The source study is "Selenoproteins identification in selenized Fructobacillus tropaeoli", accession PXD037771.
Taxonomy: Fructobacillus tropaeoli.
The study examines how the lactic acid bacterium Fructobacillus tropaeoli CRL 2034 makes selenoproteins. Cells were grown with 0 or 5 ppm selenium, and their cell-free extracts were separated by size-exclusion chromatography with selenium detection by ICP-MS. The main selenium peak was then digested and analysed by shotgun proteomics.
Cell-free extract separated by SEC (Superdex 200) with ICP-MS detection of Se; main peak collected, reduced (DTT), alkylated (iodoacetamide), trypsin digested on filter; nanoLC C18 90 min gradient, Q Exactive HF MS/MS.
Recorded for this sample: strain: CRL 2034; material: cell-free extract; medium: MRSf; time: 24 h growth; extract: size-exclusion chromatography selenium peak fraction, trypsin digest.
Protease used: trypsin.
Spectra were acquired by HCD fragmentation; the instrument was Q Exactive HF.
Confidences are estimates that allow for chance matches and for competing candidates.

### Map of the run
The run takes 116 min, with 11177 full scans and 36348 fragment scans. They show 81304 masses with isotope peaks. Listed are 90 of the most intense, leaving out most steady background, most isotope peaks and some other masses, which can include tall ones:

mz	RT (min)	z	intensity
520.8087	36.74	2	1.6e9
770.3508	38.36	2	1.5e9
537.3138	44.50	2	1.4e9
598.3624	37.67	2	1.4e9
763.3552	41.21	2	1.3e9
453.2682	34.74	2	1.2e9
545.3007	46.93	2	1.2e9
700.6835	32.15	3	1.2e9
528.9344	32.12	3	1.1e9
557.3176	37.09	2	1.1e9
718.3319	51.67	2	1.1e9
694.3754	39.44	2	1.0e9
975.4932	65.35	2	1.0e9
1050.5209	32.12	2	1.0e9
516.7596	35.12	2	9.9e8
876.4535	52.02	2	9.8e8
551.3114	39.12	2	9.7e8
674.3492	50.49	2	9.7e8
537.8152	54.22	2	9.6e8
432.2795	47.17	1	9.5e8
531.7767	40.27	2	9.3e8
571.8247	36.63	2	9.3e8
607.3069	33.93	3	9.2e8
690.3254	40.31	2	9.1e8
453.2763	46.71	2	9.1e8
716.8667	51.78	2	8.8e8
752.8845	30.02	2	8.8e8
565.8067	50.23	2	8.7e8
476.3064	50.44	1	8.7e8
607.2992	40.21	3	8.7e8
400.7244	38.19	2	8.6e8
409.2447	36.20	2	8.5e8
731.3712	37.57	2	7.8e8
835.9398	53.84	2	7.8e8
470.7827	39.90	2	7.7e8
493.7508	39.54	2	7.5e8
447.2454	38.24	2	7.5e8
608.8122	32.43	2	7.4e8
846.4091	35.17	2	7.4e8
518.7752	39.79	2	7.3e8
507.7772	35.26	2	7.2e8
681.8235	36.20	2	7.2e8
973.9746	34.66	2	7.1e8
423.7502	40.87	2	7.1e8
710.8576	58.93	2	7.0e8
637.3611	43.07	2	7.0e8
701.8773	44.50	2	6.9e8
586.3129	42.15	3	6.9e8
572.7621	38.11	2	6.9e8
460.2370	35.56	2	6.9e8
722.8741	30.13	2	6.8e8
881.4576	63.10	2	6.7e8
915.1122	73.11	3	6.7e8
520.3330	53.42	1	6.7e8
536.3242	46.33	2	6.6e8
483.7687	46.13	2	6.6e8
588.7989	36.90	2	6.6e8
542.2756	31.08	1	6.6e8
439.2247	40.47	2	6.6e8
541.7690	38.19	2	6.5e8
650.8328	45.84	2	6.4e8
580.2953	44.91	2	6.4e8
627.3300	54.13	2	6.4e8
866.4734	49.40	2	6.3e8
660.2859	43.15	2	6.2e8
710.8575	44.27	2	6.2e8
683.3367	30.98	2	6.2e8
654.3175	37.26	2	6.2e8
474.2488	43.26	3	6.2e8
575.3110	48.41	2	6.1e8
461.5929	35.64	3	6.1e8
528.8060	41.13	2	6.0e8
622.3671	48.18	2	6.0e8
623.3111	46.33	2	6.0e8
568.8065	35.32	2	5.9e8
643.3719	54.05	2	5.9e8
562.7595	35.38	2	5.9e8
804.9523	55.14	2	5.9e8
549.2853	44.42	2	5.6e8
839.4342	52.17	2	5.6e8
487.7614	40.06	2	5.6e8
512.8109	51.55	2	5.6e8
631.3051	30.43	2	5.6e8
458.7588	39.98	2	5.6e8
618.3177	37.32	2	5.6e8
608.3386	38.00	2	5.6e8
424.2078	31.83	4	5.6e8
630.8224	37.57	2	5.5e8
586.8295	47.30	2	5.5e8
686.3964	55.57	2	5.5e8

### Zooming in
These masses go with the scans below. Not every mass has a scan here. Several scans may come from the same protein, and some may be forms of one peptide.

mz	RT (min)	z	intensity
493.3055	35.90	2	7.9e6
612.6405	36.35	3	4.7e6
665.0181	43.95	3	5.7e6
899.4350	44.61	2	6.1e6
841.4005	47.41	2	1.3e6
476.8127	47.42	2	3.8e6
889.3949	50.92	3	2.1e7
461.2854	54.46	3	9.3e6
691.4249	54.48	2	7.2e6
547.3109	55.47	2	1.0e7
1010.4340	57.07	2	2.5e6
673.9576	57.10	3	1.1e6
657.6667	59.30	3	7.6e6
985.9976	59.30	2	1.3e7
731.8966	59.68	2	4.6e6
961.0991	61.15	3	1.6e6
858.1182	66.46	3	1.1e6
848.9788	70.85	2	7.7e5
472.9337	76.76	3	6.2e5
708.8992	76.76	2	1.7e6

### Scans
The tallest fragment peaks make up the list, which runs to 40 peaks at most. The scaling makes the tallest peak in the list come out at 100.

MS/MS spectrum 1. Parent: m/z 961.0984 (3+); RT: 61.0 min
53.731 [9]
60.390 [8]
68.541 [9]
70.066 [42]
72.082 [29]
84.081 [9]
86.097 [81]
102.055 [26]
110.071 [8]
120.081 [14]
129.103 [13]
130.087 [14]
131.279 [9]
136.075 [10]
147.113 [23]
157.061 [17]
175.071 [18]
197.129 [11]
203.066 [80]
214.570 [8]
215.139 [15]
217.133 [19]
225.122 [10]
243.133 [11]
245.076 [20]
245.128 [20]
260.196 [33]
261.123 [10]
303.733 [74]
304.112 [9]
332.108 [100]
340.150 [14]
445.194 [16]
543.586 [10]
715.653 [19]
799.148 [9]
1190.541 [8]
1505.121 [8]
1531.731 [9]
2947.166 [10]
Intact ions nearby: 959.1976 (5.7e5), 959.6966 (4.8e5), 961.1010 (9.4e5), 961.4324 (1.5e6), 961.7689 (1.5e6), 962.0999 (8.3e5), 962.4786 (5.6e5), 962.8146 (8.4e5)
Proposed peptide: SDELDDPFMNDSQAVSLHFASEADLK (prob. 0.60)
Fragment assignments: 147.113: y1; 260.196: y2; 203.066: b2; 332.108: b3; 445.194: b4; 129.103: y1-H2O; 130.087: y1-NH3; 175.071: a2; 304.112: a3; 215.139: internal EL-CO; 217.133: internal PF-CO; 225.122: internal EL-H2O; 243.133: internal EL; 245.076: internal DE; 245.128: internal PF; 70.066: P immonium; 72.082: V immonium; 84.081: K-NH3 immonium; 86.097: L/I immonium; 102.055: E immonium; 110.071: H immonium; 120.081: F immonium

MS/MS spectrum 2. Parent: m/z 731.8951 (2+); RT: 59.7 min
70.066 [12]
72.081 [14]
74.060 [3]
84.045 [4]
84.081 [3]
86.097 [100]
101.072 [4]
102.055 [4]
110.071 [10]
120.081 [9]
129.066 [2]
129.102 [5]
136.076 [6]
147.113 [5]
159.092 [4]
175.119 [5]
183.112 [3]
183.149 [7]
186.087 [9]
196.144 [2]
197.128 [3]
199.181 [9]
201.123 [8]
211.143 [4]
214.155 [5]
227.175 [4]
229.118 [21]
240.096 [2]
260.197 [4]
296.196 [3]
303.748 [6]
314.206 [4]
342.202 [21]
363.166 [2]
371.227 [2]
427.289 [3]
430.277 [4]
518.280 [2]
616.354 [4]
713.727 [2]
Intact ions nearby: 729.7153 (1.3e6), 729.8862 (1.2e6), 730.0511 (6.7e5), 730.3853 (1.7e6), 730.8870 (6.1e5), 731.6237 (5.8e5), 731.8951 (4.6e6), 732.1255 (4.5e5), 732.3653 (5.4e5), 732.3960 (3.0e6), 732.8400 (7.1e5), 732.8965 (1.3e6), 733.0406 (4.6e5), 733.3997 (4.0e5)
Proposed peptide: LDLLSFQQEELK (prob. 0.90)
Fragment assignments: 147.113: y1; 260.197: y2; 518.280: y4; 229.118: b2; 342.202: b3; 129.102: y1-H2O; 371.227: y3-H2O; 201.123: a2; 314.206: a3; 199.181: internal LL-CO; 227.175: internal LL; 363.166: internal SFQ; 84.045: E-H2O immonium; 84.081: K-NH3 immonium; 86.097: L/I immonium; 101.072: Q immonium; 102.055: E immonium; 120.081: F immonium

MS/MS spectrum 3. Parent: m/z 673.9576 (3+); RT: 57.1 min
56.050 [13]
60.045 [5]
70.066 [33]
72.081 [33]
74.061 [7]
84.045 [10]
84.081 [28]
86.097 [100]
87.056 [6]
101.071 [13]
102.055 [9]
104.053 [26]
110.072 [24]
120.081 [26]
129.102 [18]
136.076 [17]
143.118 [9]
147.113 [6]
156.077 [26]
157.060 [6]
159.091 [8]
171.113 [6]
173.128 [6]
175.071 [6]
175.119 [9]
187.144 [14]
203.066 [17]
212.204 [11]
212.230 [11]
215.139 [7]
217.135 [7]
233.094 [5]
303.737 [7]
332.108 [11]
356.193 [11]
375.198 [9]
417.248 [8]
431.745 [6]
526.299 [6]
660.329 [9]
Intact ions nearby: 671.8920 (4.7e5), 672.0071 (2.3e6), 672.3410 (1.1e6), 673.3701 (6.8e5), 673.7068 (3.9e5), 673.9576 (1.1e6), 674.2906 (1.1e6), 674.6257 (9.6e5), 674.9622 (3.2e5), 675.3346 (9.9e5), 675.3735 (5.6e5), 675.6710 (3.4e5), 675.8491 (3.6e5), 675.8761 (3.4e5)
Proposed peptide: SDELDDPFMNDSQAVSLH (prob. 0.60)
Fragment assignments: 156.077: y1; 356.193: y3; 526.299: y5; 203.066: b2; 332.108: b3; 60.045: a1; 175.071: a2; 143.118: internal AV-CO; 171.113: internal AV; 70.066: P immonium; 72.081: V immonium; 84.045: E-H2O immonium; 86.097: L/I immonium; 87.056: N immonium; 101.071: Q immonium; 102.055: E immonium; 104.053: M immonium; 110.072: H immonium; 120.081: F immonium

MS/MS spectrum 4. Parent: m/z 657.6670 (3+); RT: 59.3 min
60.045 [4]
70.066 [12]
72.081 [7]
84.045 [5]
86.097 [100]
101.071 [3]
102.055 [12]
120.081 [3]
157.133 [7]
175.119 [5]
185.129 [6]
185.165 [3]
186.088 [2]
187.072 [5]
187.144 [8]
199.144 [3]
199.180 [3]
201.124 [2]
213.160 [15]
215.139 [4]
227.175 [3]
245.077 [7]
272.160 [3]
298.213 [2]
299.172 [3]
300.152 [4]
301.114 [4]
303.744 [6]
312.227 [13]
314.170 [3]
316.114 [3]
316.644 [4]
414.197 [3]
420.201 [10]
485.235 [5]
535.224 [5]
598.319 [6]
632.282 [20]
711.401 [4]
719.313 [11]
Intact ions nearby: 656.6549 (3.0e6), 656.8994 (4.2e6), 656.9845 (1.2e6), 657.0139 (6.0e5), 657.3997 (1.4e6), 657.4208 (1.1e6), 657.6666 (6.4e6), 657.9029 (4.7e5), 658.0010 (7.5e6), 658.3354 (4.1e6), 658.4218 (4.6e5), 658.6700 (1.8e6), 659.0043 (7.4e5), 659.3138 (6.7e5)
Proposed peptide: LADGQIILADELSPDNMR (prob. 0.99)
Fragment assignments: 175.119: y1; 420.201: y3; 535.224: y4; 632.282: y5; 316.644: y5++; 719.313: y6; 185.129: b2; 300.152: b3; 485.235: b5; 598.319: b6; 711.401: b7; 157.133: a2; 272.160: a3; 186.088: internal GQ; 187.072: internal AD; 199.180: internal II-CO; 201.124: internal LS; 227.175: internal II; 245.077: internal DE; 298.213: internal ILA; 299.172: internal GQI; 301.114: internal DGQ; 316.114: internal ADE; 414.197: internal DGQI; 60.045: S immonium; 70.066: P immonium; 84.045: E-H2O immonium; 86.097: L/I immonium; 101.071: Q immonium; 102.055: E immonium

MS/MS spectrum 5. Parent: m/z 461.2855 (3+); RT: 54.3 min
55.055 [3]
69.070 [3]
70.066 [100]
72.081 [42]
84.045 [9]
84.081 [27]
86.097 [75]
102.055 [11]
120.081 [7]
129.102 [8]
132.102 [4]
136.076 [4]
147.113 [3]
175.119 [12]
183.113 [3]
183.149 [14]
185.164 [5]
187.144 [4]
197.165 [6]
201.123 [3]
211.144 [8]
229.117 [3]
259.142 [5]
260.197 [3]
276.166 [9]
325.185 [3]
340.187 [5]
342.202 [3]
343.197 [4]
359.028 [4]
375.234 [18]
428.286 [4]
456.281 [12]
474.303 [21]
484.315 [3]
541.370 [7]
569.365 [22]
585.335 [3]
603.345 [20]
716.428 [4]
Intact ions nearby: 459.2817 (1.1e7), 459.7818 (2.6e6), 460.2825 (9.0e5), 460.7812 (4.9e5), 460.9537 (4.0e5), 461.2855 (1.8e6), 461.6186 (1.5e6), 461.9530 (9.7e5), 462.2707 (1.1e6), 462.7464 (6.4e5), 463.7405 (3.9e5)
Proposed peptide: KVDIIPLEVVTR (prob. 0.99)
Fragment assignments: 175.119: y1; 276.166: y2; 375.234: y3; 474.303: y4; 603.345: y5; 716.428: y6; 343.197: b3; 456.281: b4; 569.365: b5; 259.142: y2-NH3; 585.335: y5-H2O; 211.144: b2-NH3; 325.185: b3-H2O; 428.286: a4; 541.370: a5; 183.113: internal VT-H2O; 201.123: internal VT; 229.117: internal DI; 340.187: internal PLE; 342.202: internal DII; 70.066: P immonium; 72.081: V immonium; 84.045: E-H2O immonium; 84.081: K-NH3 immonium; 86.097: L/I immonium; 102.055: E immonium

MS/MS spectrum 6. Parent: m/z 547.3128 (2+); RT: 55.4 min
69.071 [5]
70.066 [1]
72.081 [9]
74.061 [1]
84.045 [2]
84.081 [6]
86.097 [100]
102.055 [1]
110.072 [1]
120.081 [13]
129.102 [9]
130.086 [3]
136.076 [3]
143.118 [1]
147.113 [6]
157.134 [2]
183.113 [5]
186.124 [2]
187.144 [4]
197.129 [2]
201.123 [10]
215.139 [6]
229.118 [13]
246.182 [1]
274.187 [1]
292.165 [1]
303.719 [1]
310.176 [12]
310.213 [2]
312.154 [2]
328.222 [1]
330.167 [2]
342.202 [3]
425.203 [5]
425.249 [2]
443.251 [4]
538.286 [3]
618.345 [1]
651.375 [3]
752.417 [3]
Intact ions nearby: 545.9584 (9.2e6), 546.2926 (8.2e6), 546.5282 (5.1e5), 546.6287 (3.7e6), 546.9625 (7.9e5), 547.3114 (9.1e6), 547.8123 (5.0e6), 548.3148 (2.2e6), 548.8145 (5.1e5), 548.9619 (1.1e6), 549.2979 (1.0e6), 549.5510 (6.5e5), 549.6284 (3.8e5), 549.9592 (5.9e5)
Proposed peptide: IDITLIDYK (prob. 0.99)
Fragment assignments: 147.113: y1; 310.176: y2; 425.203: y3; 538.286: y4; 651.375: y5; 752.417: y6; 229.118: b2; 342.202: b3; 443.251: b4; 129.102: y1-H2O; 130.086: y1-NH3; 292.165: y2-H2O; 201.123: a2; 187.144: internal IT-CO; 197.129: internal IT-H2O; 215.139: internal IT; 310.213: internal ITL-H2O; 312.154: internal DIT-H2O; 328.222: internal ITL; 330.167: internal DIT; 74.061: T immonium; 84.081: K-NH3 immonium; 86.097: L/I immonium; 136.076: Y immonium

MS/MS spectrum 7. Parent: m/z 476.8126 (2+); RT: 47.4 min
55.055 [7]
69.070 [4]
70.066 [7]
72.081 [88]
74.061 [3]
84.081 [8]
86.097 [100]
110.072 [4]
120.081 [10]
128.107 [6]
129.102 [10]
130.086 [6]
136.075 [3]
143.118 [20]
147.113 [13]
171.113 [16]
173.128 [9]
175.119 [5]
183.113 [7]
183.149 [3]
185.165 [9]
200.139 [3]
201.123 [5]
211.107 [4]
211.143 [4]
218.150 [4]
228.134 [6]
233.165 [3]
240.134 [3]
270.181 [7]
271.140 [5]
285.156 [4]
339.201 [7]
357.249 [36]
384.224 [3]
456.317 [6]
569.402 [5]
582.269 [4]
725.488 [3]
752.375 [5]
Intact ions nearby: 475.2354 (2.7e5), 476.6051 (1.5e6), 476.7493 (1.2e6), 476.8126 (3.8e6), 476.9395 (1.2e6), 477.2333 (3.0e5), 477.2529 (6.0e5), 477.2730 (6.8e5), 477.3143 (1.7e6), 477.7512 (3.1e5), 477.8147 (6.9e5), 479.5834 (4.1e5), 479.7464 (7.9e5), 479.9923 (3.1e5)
Proposed peptide: INGVIVPLK (prob. 0.99)
Fragment assignments: 147.113: y1; 357.249: y3; 456.317: y4; 569.402: y5; 725.488: y7; 228.134: b2; 285.156: b3; 384.224: b4; 129.102: y1-H2O; 130.086: y1-NH3; 211.107: b2-NH3; 200.139: a2; 183.149: internal PL-CO; 211.143: internal PL; 270.181: internal GVI; 271.140: internal NGV; 70.066: P immonium; 72.081: V immonium; 84.081: K-NH3 immonium; 86.097: L/I immonium

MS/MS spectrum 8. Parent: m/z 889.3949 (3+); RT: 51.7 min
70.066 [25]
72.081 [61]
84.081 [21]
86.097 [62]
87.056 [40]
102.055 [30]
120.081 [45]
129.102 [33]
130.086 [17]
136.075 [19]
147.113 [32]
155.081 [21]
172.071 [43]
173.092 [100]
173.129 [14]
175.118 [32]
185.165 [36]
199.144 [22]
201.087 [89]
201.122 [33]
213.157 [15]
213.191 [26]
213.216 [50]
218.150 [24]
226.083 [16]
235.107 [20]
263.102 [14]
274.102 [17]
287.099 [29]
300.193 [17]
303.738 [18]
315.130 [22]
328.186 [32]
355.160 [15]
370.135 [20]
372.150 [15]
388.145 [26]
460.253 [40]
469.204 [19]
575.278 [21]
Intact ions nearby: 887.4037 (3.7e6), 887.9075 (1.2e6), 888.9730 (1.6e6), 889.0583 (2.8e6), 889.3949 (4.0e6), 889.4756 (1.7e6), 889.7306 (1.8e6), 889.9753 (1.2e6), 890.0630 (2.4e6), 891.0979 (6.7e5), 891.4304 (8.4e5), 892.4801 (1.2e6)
Proposed peptide: no confident match

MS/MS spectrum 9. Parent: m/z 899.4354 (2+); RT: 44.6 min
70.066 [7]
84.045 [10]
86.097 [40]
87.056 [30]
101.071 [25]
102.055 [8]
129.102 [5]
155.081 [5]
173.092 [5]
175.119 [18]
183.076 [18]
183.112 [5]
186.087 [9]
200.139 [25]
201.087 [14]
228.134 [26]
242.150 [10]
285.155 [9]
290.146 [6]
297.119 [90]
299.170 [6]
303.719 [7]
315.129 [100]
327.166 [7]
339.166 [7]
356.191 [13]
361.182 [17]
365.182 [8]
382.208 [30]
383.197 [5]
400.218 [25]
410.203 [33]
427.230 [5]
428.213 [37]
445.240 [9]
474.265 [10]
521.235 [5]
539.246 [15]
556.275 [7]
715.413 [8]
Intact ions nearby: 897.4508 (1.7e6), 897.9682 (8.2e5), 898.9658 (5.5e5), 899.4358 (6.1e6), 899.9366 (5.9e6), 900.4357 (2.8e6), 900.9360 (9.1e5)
Proposed peptide: EANLQPGEEDQLLADR (prob. 0.99)
Fragment assignments: 175.119: y1; 290.146: y2; 361.182: y3; 474.265: y4; 715.413: y6; 201.087: b2; 315.129: b3; 428.213: b4; 556.275: b5; 183.076: b2-H2O; 297.119: b3-H2O; 410.203: b4-H2O; 539.246: b5-NH3; 102.055: a1; 173.092: a2; 400.218: a4; 155.081: internal PG; 186.087: internal AN; 200.139: internal NL-CO; 228.134: internal NL; 242.150: internal LQ; 299.170: internal ANL; 356.191: internal NLQ; 427.230: internal ANLQ; 70.066: P immonium; 84.045: E-H2O immonium; 86.097: L/I immonium; 87.056: N immonium; 101.071: Q immonium

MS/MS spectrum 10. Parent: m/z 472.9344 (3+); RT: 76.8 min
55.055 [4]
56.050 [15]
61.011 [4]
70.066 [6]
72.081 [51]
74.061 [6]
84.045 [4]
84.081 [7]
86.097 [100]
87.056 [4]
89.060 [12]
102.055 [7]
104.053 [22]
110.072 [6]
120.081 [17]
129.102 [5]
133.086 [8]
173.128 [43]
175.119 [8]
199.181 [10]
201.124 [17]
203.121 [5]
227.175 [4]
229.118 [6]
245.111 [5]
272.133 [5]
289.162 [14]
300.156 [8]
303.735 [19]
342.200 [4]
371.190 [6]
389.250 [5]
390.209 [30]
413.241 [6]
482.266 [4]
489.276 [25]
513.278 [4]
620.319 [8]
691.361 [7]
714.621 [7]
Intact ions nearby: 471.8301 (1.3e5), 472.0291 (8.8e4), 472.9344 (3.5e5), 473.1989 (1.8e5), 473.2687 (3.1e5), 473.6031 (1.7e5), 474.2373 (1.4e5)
Proposed peptide: SIIIDALAMVTGGR (prob. 0.99)
Fragment assignments: 175.119: y1; 289.162: y3; 390.209: y4; 489.276: y5; 620.319: y6; 691.361: y7; 201.124: b2; 272.133: y3-NH3; 173.128: a2; 199.181: internal II-CO; 227.175: internal II; 229.118: internal ID; 300.156: internal IDA; 342.200: internal IID; 371.190: internal DALA; 413.241: internal IIDA; 72.081: V immonium; 74.061: T immonium; 86.097: L/I immonium; 104.053: M immonium

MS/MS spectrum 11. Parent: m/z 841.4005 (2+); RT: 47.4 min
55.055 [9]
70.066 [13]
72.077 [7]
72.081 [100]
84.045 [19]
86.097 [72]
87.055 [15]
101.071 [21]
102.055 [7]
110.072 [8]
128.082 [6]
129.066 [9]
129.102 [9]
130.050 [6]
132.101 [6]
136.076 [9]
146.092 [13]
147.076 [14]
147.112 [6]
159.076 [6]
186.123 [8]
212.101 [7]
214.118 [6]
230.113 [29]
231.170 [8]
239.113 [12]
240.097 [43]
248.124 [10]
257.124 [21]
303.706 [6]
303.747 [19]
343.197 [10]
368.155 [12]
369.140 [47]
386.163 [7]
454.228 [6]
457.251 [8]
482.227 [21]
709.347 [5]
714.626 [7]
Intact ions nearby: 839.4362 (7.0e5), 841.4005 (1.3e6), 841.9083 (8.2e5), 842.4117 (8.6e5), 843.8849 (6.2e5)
Proposed peptide: QQELLDTHQDENVL (prob. 0.35)
Fragment assignments: 132.101: y1; 231.170: y2; 257.124: b2; 386.163: b3; 239.113: b2-H2O; 240.097: b2-NH3; 368.155: b3-H2O; 369.140: b3-NH3; 482.227: b4-NH3; 709.347: b6-H2O; 101.071: a1; 186.123: internal NV-CO; 214.118: internal NV; 72.081: V immonium; 84.045: E-H2O immonium; 86.097: L/I immonium; 87.055: N immonium; 102.055: E immonium; 110.072: H immonium

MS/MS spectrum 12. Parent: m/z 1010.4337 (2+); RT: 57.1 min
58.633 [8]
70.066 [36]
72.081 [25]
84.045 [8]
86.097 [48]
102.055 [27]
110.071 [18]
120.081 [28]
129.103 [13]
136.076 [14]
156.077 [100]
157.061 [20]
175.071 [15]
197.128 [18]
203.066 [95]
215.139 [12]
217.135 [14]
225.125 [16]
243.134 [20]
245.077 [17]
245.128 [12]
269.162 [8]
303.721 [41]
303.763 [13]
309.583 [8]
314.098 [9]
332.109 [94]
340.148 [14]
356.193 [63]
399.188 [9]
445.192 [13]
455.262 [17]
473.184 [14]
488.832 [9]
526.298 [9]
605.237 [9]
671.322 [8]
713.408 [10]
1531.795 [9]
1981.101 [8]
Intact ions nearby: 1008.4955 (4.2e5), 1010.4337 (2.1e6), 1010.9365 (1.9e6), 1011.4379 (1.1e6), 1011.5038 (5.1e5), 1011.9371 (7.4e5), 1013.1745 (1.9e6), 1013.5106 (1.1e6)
Proposed peptide: SDELDDPFMNDSQAVSLH (prob. 0.90)
Fragment assignments: 156.077: y1; 269.162: y2; 356.193: y3; 455.262: y4; 526.298: y5; 203.066: b2; 332.109: b3; 445.192: b4; 314.098: b3-H2O; 175.071: a2; 215.139: internal EL-CO; 217.135: internal PF-CO; 225.125: internal EL-H2O; 243.134: internal EL; 245.077: internal DE; 245.128: internal PF; 473.184: internal DELD; 605.237: internal PFMND; 70.066: P immonium; 72.081: V immonium; 84.045: E-H2O immonium; 86.097: L/I immonium; 102.055: E immonium; 110.071: H immonium; 120.081: F immonium

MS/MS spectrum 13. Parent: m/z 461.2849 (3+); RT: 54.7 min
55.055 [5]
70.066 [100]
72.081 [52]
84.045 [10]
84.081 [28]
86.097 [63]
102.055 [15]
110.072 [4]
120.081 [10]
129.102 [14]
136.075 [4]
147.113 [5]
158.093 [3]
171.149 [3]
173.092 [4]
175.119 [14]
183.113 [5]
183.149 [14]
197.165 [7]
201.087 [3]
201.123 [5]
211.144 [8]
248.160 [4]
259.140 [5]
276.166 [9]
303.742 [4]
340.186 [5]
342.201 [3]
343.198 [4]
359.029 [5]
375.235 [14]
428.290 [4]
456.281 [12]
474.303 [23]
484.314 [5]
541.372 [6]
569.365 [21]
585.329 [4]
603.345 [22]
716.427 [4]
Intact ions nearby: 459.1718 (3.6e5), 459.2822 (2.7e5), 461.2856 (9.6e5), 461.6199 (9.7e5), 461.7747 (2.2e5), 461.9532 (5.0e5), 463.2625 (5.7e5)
Same precursor as scan 5 and at about the same time. The peaks in common include scan 5's b4, b5, y1, y2, y3, y4, y5 and y6.
Proposed peptide: KVDIIPLEVVTR (prob. 0.99)
Fragment assignments: 175.119: y1; 276.166: y2; 375.235: y3; 474.303: y4; 603.345: y5; 716.427: y6; 343.198: b3; 456.281: b4; 569.365: b5; 158.093: y1-NH3; 259.140: y2-NH3; 585.329: y5-H2O; 211.144: b2-NH3; 541.372: a5; 183.113: internal VT-H2O; 201.123: internal VT; 340.186: internal PLE; 342.201: internal DII; 70.066: P immonium; 72.081: V immonium; 84.045: E-H2O immonium; 84.081: K-NH3 immonium; 86.097: L/I immonium; 102.055: E immonium

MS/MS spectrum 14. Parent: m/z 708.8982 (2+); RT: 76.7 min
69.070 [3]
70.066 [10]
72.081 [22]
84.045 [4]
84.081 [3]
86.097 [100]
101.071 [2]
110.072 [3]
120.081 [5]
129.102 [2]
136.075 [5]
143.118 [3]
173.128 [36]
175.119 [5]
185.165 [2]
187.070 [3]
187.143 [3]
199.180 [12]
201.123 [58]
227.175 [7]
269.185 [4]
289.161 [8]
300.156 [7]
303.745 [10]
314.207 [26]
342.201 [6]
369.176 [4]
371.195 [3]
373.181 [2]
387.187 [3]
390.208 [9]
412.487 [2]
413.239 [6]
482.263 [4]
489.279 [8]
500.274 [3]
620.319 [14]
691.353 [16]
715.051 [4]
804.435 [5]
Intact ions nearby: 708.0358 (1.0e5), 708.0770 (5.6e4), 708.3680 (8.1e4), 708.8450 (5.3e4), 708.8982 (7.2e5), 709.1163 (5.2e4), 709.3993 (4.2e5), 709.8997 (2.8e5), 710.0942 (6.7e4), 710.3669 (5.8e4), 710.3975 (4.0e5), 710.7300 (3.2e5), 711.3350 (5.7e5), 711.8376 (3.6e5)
The same neutral mass as scan 10, in a different charge state and at about the same time. The peaks in common include scan 10's b2, y1, y3, y4, y5, y6 and y7.
Proposed peptide: SIIIDALAMVTGGR (prob. 0.99)
Fragment assignments: 175.119: y1; 289.161: y3; 390.208: y4; 489.279: y5; 620.319: y6; 691.353: y7; 804.435: y8; 201.123: b2; 314.207: b3; 373.181: y4-NH3; 173.128: a2; 187.070: internal DA; 199.180: internal II-CO; 227.175: internal II; 300.156: internal IDA; 342.201: internal IID; 371.195: internal DALA; 413.239: internal IIDA; 72.081: V immonium; 86.097: L/I immonium

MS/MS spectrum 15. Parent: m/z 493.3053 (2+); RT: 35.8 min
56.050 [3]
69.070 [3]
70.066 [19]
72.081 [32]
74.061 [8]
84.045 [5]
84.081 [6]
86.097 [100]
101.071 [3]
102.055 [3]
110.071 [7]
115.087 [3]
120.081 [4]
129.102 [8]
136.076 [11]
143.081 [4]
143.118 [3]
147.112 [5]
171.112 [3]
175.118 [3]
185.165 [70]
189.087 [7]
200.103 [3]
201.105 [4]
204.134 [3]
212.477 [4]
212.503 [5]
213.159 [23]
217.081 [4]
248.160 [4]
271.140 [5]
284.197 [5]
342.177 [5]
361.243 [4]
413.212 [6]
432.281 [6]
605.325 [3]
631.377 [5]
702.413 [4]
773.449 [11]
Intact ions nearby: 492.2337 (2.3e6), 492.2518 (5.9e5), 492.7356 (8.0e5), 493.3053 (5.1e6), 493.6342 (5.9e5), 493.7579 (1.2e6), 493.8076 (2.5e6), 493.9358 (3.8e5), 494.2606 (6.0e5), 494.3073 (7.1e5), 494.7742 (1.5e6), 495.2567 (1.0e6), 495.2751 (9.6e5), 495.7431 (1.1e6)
Proposed peptide: IVAAAQALTK (prob. 0.99)
Fragment assignments: 147.112: y1; 248.160: y2; 361.243: y3; 432.281: y4; 631.377: y6; 702.413: y7; 773.449: y8; 213.159: b2; 284.197: b3; 129.102: y1-H2O; 185.165: a2; 115.087: internal AA-CO; 143.081: internal AA; 143.118: internal VA-CO; 171.112: internal VA; 200.103: internal AQ; 271.140: internal AAQ; 342.177: internal AAAQ; 72.081: V immonium; 74.061: T immonium; 84.045: Q-NH3 immonium; 84.081: K-NH3 immonium; 86.097: L/I immonium; 101.071: Q immonium

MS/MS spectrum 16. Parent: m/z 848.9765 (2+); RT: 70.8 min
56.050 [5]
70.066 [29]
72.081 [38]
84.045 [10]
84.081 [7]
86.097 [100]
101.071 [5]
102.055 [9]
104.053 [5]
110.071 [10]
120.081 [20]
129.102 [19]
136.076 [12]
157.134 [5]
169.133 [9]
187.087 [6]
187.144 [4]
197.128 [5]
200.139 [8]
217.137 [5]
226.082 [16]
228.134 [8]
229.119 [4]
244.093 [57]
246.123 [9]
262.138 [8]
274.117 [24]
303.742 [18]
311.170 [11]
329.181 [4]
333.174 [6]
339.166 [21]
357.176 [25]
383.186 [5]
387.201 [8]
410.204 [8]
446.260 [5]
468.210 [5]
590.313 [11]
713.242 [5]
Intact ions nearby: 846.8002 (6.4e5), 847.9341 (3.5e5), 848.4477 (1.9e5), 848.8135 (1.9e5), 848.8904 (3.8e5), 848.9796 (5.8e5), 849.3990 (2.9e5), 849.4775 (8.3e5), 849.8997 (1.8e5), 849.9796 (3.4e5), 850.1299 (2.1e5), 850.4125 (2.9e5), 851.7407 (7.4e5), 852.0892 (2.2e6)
Proposed peptide: ENLAGPVTVIIGSLADK (prob. 0.90)
Fragment assignments: 262.138: y2; 333.174: y3; 446.260: y4; 590.313: y6; 244.093: b2; 357.176: b3; 129.102: y1-H2O; 226.082: b2-H2O; 339.166: b3-H2O; 410.204: b4-H2O; 468.210: b5-NH3; 102.055: a1; 329.181: a3; 169.133: internal PV-CO; 197.128: internal PV; 200.139: internal NL-CO; 228.134: internal NL; 70.066: P immonium; 72.081: V immonium; 84.045: E-H2O immonium; 84.081: K-NH3 immonium; 86.097: L/I immonium

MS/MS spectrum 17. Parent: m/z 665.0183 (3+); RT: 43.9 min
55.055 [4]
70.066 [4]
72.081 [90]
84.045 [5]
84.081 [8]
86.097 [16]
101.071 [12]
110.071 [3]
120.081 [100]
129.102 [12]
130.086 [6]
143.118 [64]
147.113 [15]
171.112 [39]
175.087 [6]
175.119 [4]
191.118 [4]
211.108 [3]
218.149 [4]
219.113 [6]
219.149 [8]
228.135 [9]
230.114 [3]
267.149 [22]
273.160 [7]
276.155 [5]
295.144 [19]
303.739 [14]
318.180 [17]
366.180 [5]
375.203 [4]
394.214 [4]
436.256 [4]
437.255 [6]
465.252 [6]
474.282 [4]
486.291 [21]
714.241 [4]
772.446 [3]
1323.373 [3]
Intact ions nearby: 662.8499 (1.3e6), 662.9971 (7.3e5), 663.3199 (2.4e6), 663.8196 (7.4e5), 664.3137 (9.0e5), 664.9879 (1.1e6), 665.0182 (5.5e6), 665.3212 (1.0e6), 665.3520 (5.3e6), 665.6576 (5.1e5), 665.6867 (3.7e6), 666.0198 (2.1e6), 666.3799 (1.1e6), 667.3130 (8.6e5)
Proposed peptide: VAFFVQTNQGEGTKPLEK (prob. 0.90)
Fragment assignments: 147.113: y1; 276.155: y2; 486.291: y4; 171.112: b2; 318.180: b3; 465.252: b4; 129.102: y1-H2O; 130.086: y1-NH3; 143.118: a2; 437.255: a4; 191.118: internal AF-CO; 219.113: internal AF; 228.135: internal VQ; 230.114: internal QT; 267.149: internal FF-CO; 295.144: internal FF; 366.180: internal AFF; 375.203: internal FVQ; 394.214: internal FFV; 70.066: P immonium; 72.081: V immonium; 84.045: E-H2O immonium; 84.081: K-NH3 immonium; 86.097: L/I immonium; 101.071: Q immonium; 120.081: F immonium

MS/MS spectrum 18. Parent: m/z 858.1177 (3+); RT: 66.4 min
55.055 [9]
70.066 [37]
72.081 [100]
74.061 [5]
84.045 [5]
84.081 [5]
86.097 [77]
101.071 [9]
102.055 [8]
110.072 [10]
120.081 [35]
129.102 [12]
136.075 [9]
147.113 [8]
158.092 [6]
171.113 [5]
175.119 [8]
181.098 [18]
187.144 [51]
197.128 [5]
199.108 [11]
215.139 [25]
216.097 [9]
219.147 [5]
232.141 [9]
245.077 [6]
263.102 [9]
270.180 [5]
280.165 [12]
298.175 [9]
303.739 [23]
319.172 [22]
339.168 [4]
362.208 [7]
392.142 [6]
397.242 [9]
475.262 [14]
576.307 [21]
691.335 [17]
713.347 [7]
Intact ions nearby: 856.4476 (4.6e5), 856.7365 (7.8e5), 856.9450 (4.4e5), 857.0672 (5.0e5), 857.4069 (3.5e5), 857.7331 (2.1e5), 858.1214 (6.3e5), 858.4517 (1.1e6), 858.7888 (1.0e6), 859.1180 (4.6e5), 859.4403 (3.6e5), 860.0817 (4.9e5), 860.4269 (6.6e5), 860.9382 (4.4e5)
Proposed peptide: TIFIAQHGLPTVVFDEIDTGVSGR (prob. 0.90)
Fragment assignments: 175.119: y1; 232.141: y2; 319.172: y3; 475.262: y5; 576.307: y6; 691.335: y7; 215.139: b2; 362.208: b3; 158.092: y1-NH3; 197.128: b2-H2O; 74.061: a1; 187.144: a2; 171.113: internal GL; 181.098: internal PT-H2O; 199.108: internal PT; 245.077: internal DE; 263.102: internal FD; 280.165: internal PTV-H2O; 298.175: internal PTV; 392.142: internal FDE; 397.242: internal PTVV; 70.066: P immonium; 72.081: V immonium; 84.045: E-H2O immonium; 86.097: L/I immonium; 101.071: Q immonium; 102.055: E immonium; 110.072: H immonium; 120.081: F immonium

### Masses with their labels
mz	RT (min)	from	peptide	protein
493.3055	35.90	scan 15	IVAAAQALTK	recN
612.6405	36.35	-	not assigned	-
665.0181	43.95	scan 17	VAFFVQTNQGEGTKPLEK	recN
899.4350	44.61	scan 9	EANLQPGEEDQLLADR	recN
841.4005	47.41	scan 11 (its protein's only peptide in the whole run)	QQELLDTHQDENVL (only a guess)	Uncharacterized protein (A0A3F3H2C8), if the peptide is right (rests on one peptide)
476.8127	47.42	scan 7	INGVIVPLK	recN
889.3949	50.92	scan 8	not assigned	-
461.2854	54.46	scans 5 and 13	KVDIIPLEVVTR	purC
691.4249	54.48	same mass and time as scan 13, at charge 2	KVDIIPLEVVTR	purC
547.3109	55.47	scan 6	IDITLIDYK	purC
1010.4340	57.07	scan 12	SDELDDPFMNDSQAVSLH	purC
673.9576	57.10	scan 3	SDELDDPFMNDSQAVSLH (uncertain)	purC, if the peptide is right
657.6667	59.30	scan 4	LADGQIILADELSPDNMR	purC
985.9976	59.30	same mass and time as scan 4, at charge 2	LADGQIILADELSPDNMR	purC
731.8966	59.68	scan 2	LDLLSFQQEELK	recN
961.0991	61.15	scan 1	SDELDDPFMNDSQAVSLHFASEADLK (uncertain)	purC, if the peptide is right
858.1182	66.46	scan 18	TIFIAQHGLPTVVFDEIDTGVSGR	recN
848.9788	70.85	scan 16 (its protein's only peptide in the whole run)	ENLAGPVTVIIGSLADK	FolC family protein (A0A3F3H0I0) (rests on one peptide)
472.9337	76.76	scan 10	SIIIDALAMVTGGR	recN
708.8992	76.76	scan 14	SIIIDALAMVTGGR	recN

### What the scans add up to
- Scans 2, 7, 9, 10, 14, 15, 17 and 18: 7 peptides of DNA repair protein RecN (recN, A0A3F3H089). These scans cover residues 36-49, 110-118, 192-219, 362-371, 416-433 and 449-472 of its 560 residues.
- Scans 4, 5, 6, 12 and 13: 4 peptides of Phosphoribosylaminoimidazole-succinocarboxamide synthase (purC, A0A3F3H524). These scans cover residues 95-106, 136-153, 181-189 and 195-212 of its 250 residues. Scans 1 and 3 may belong here too.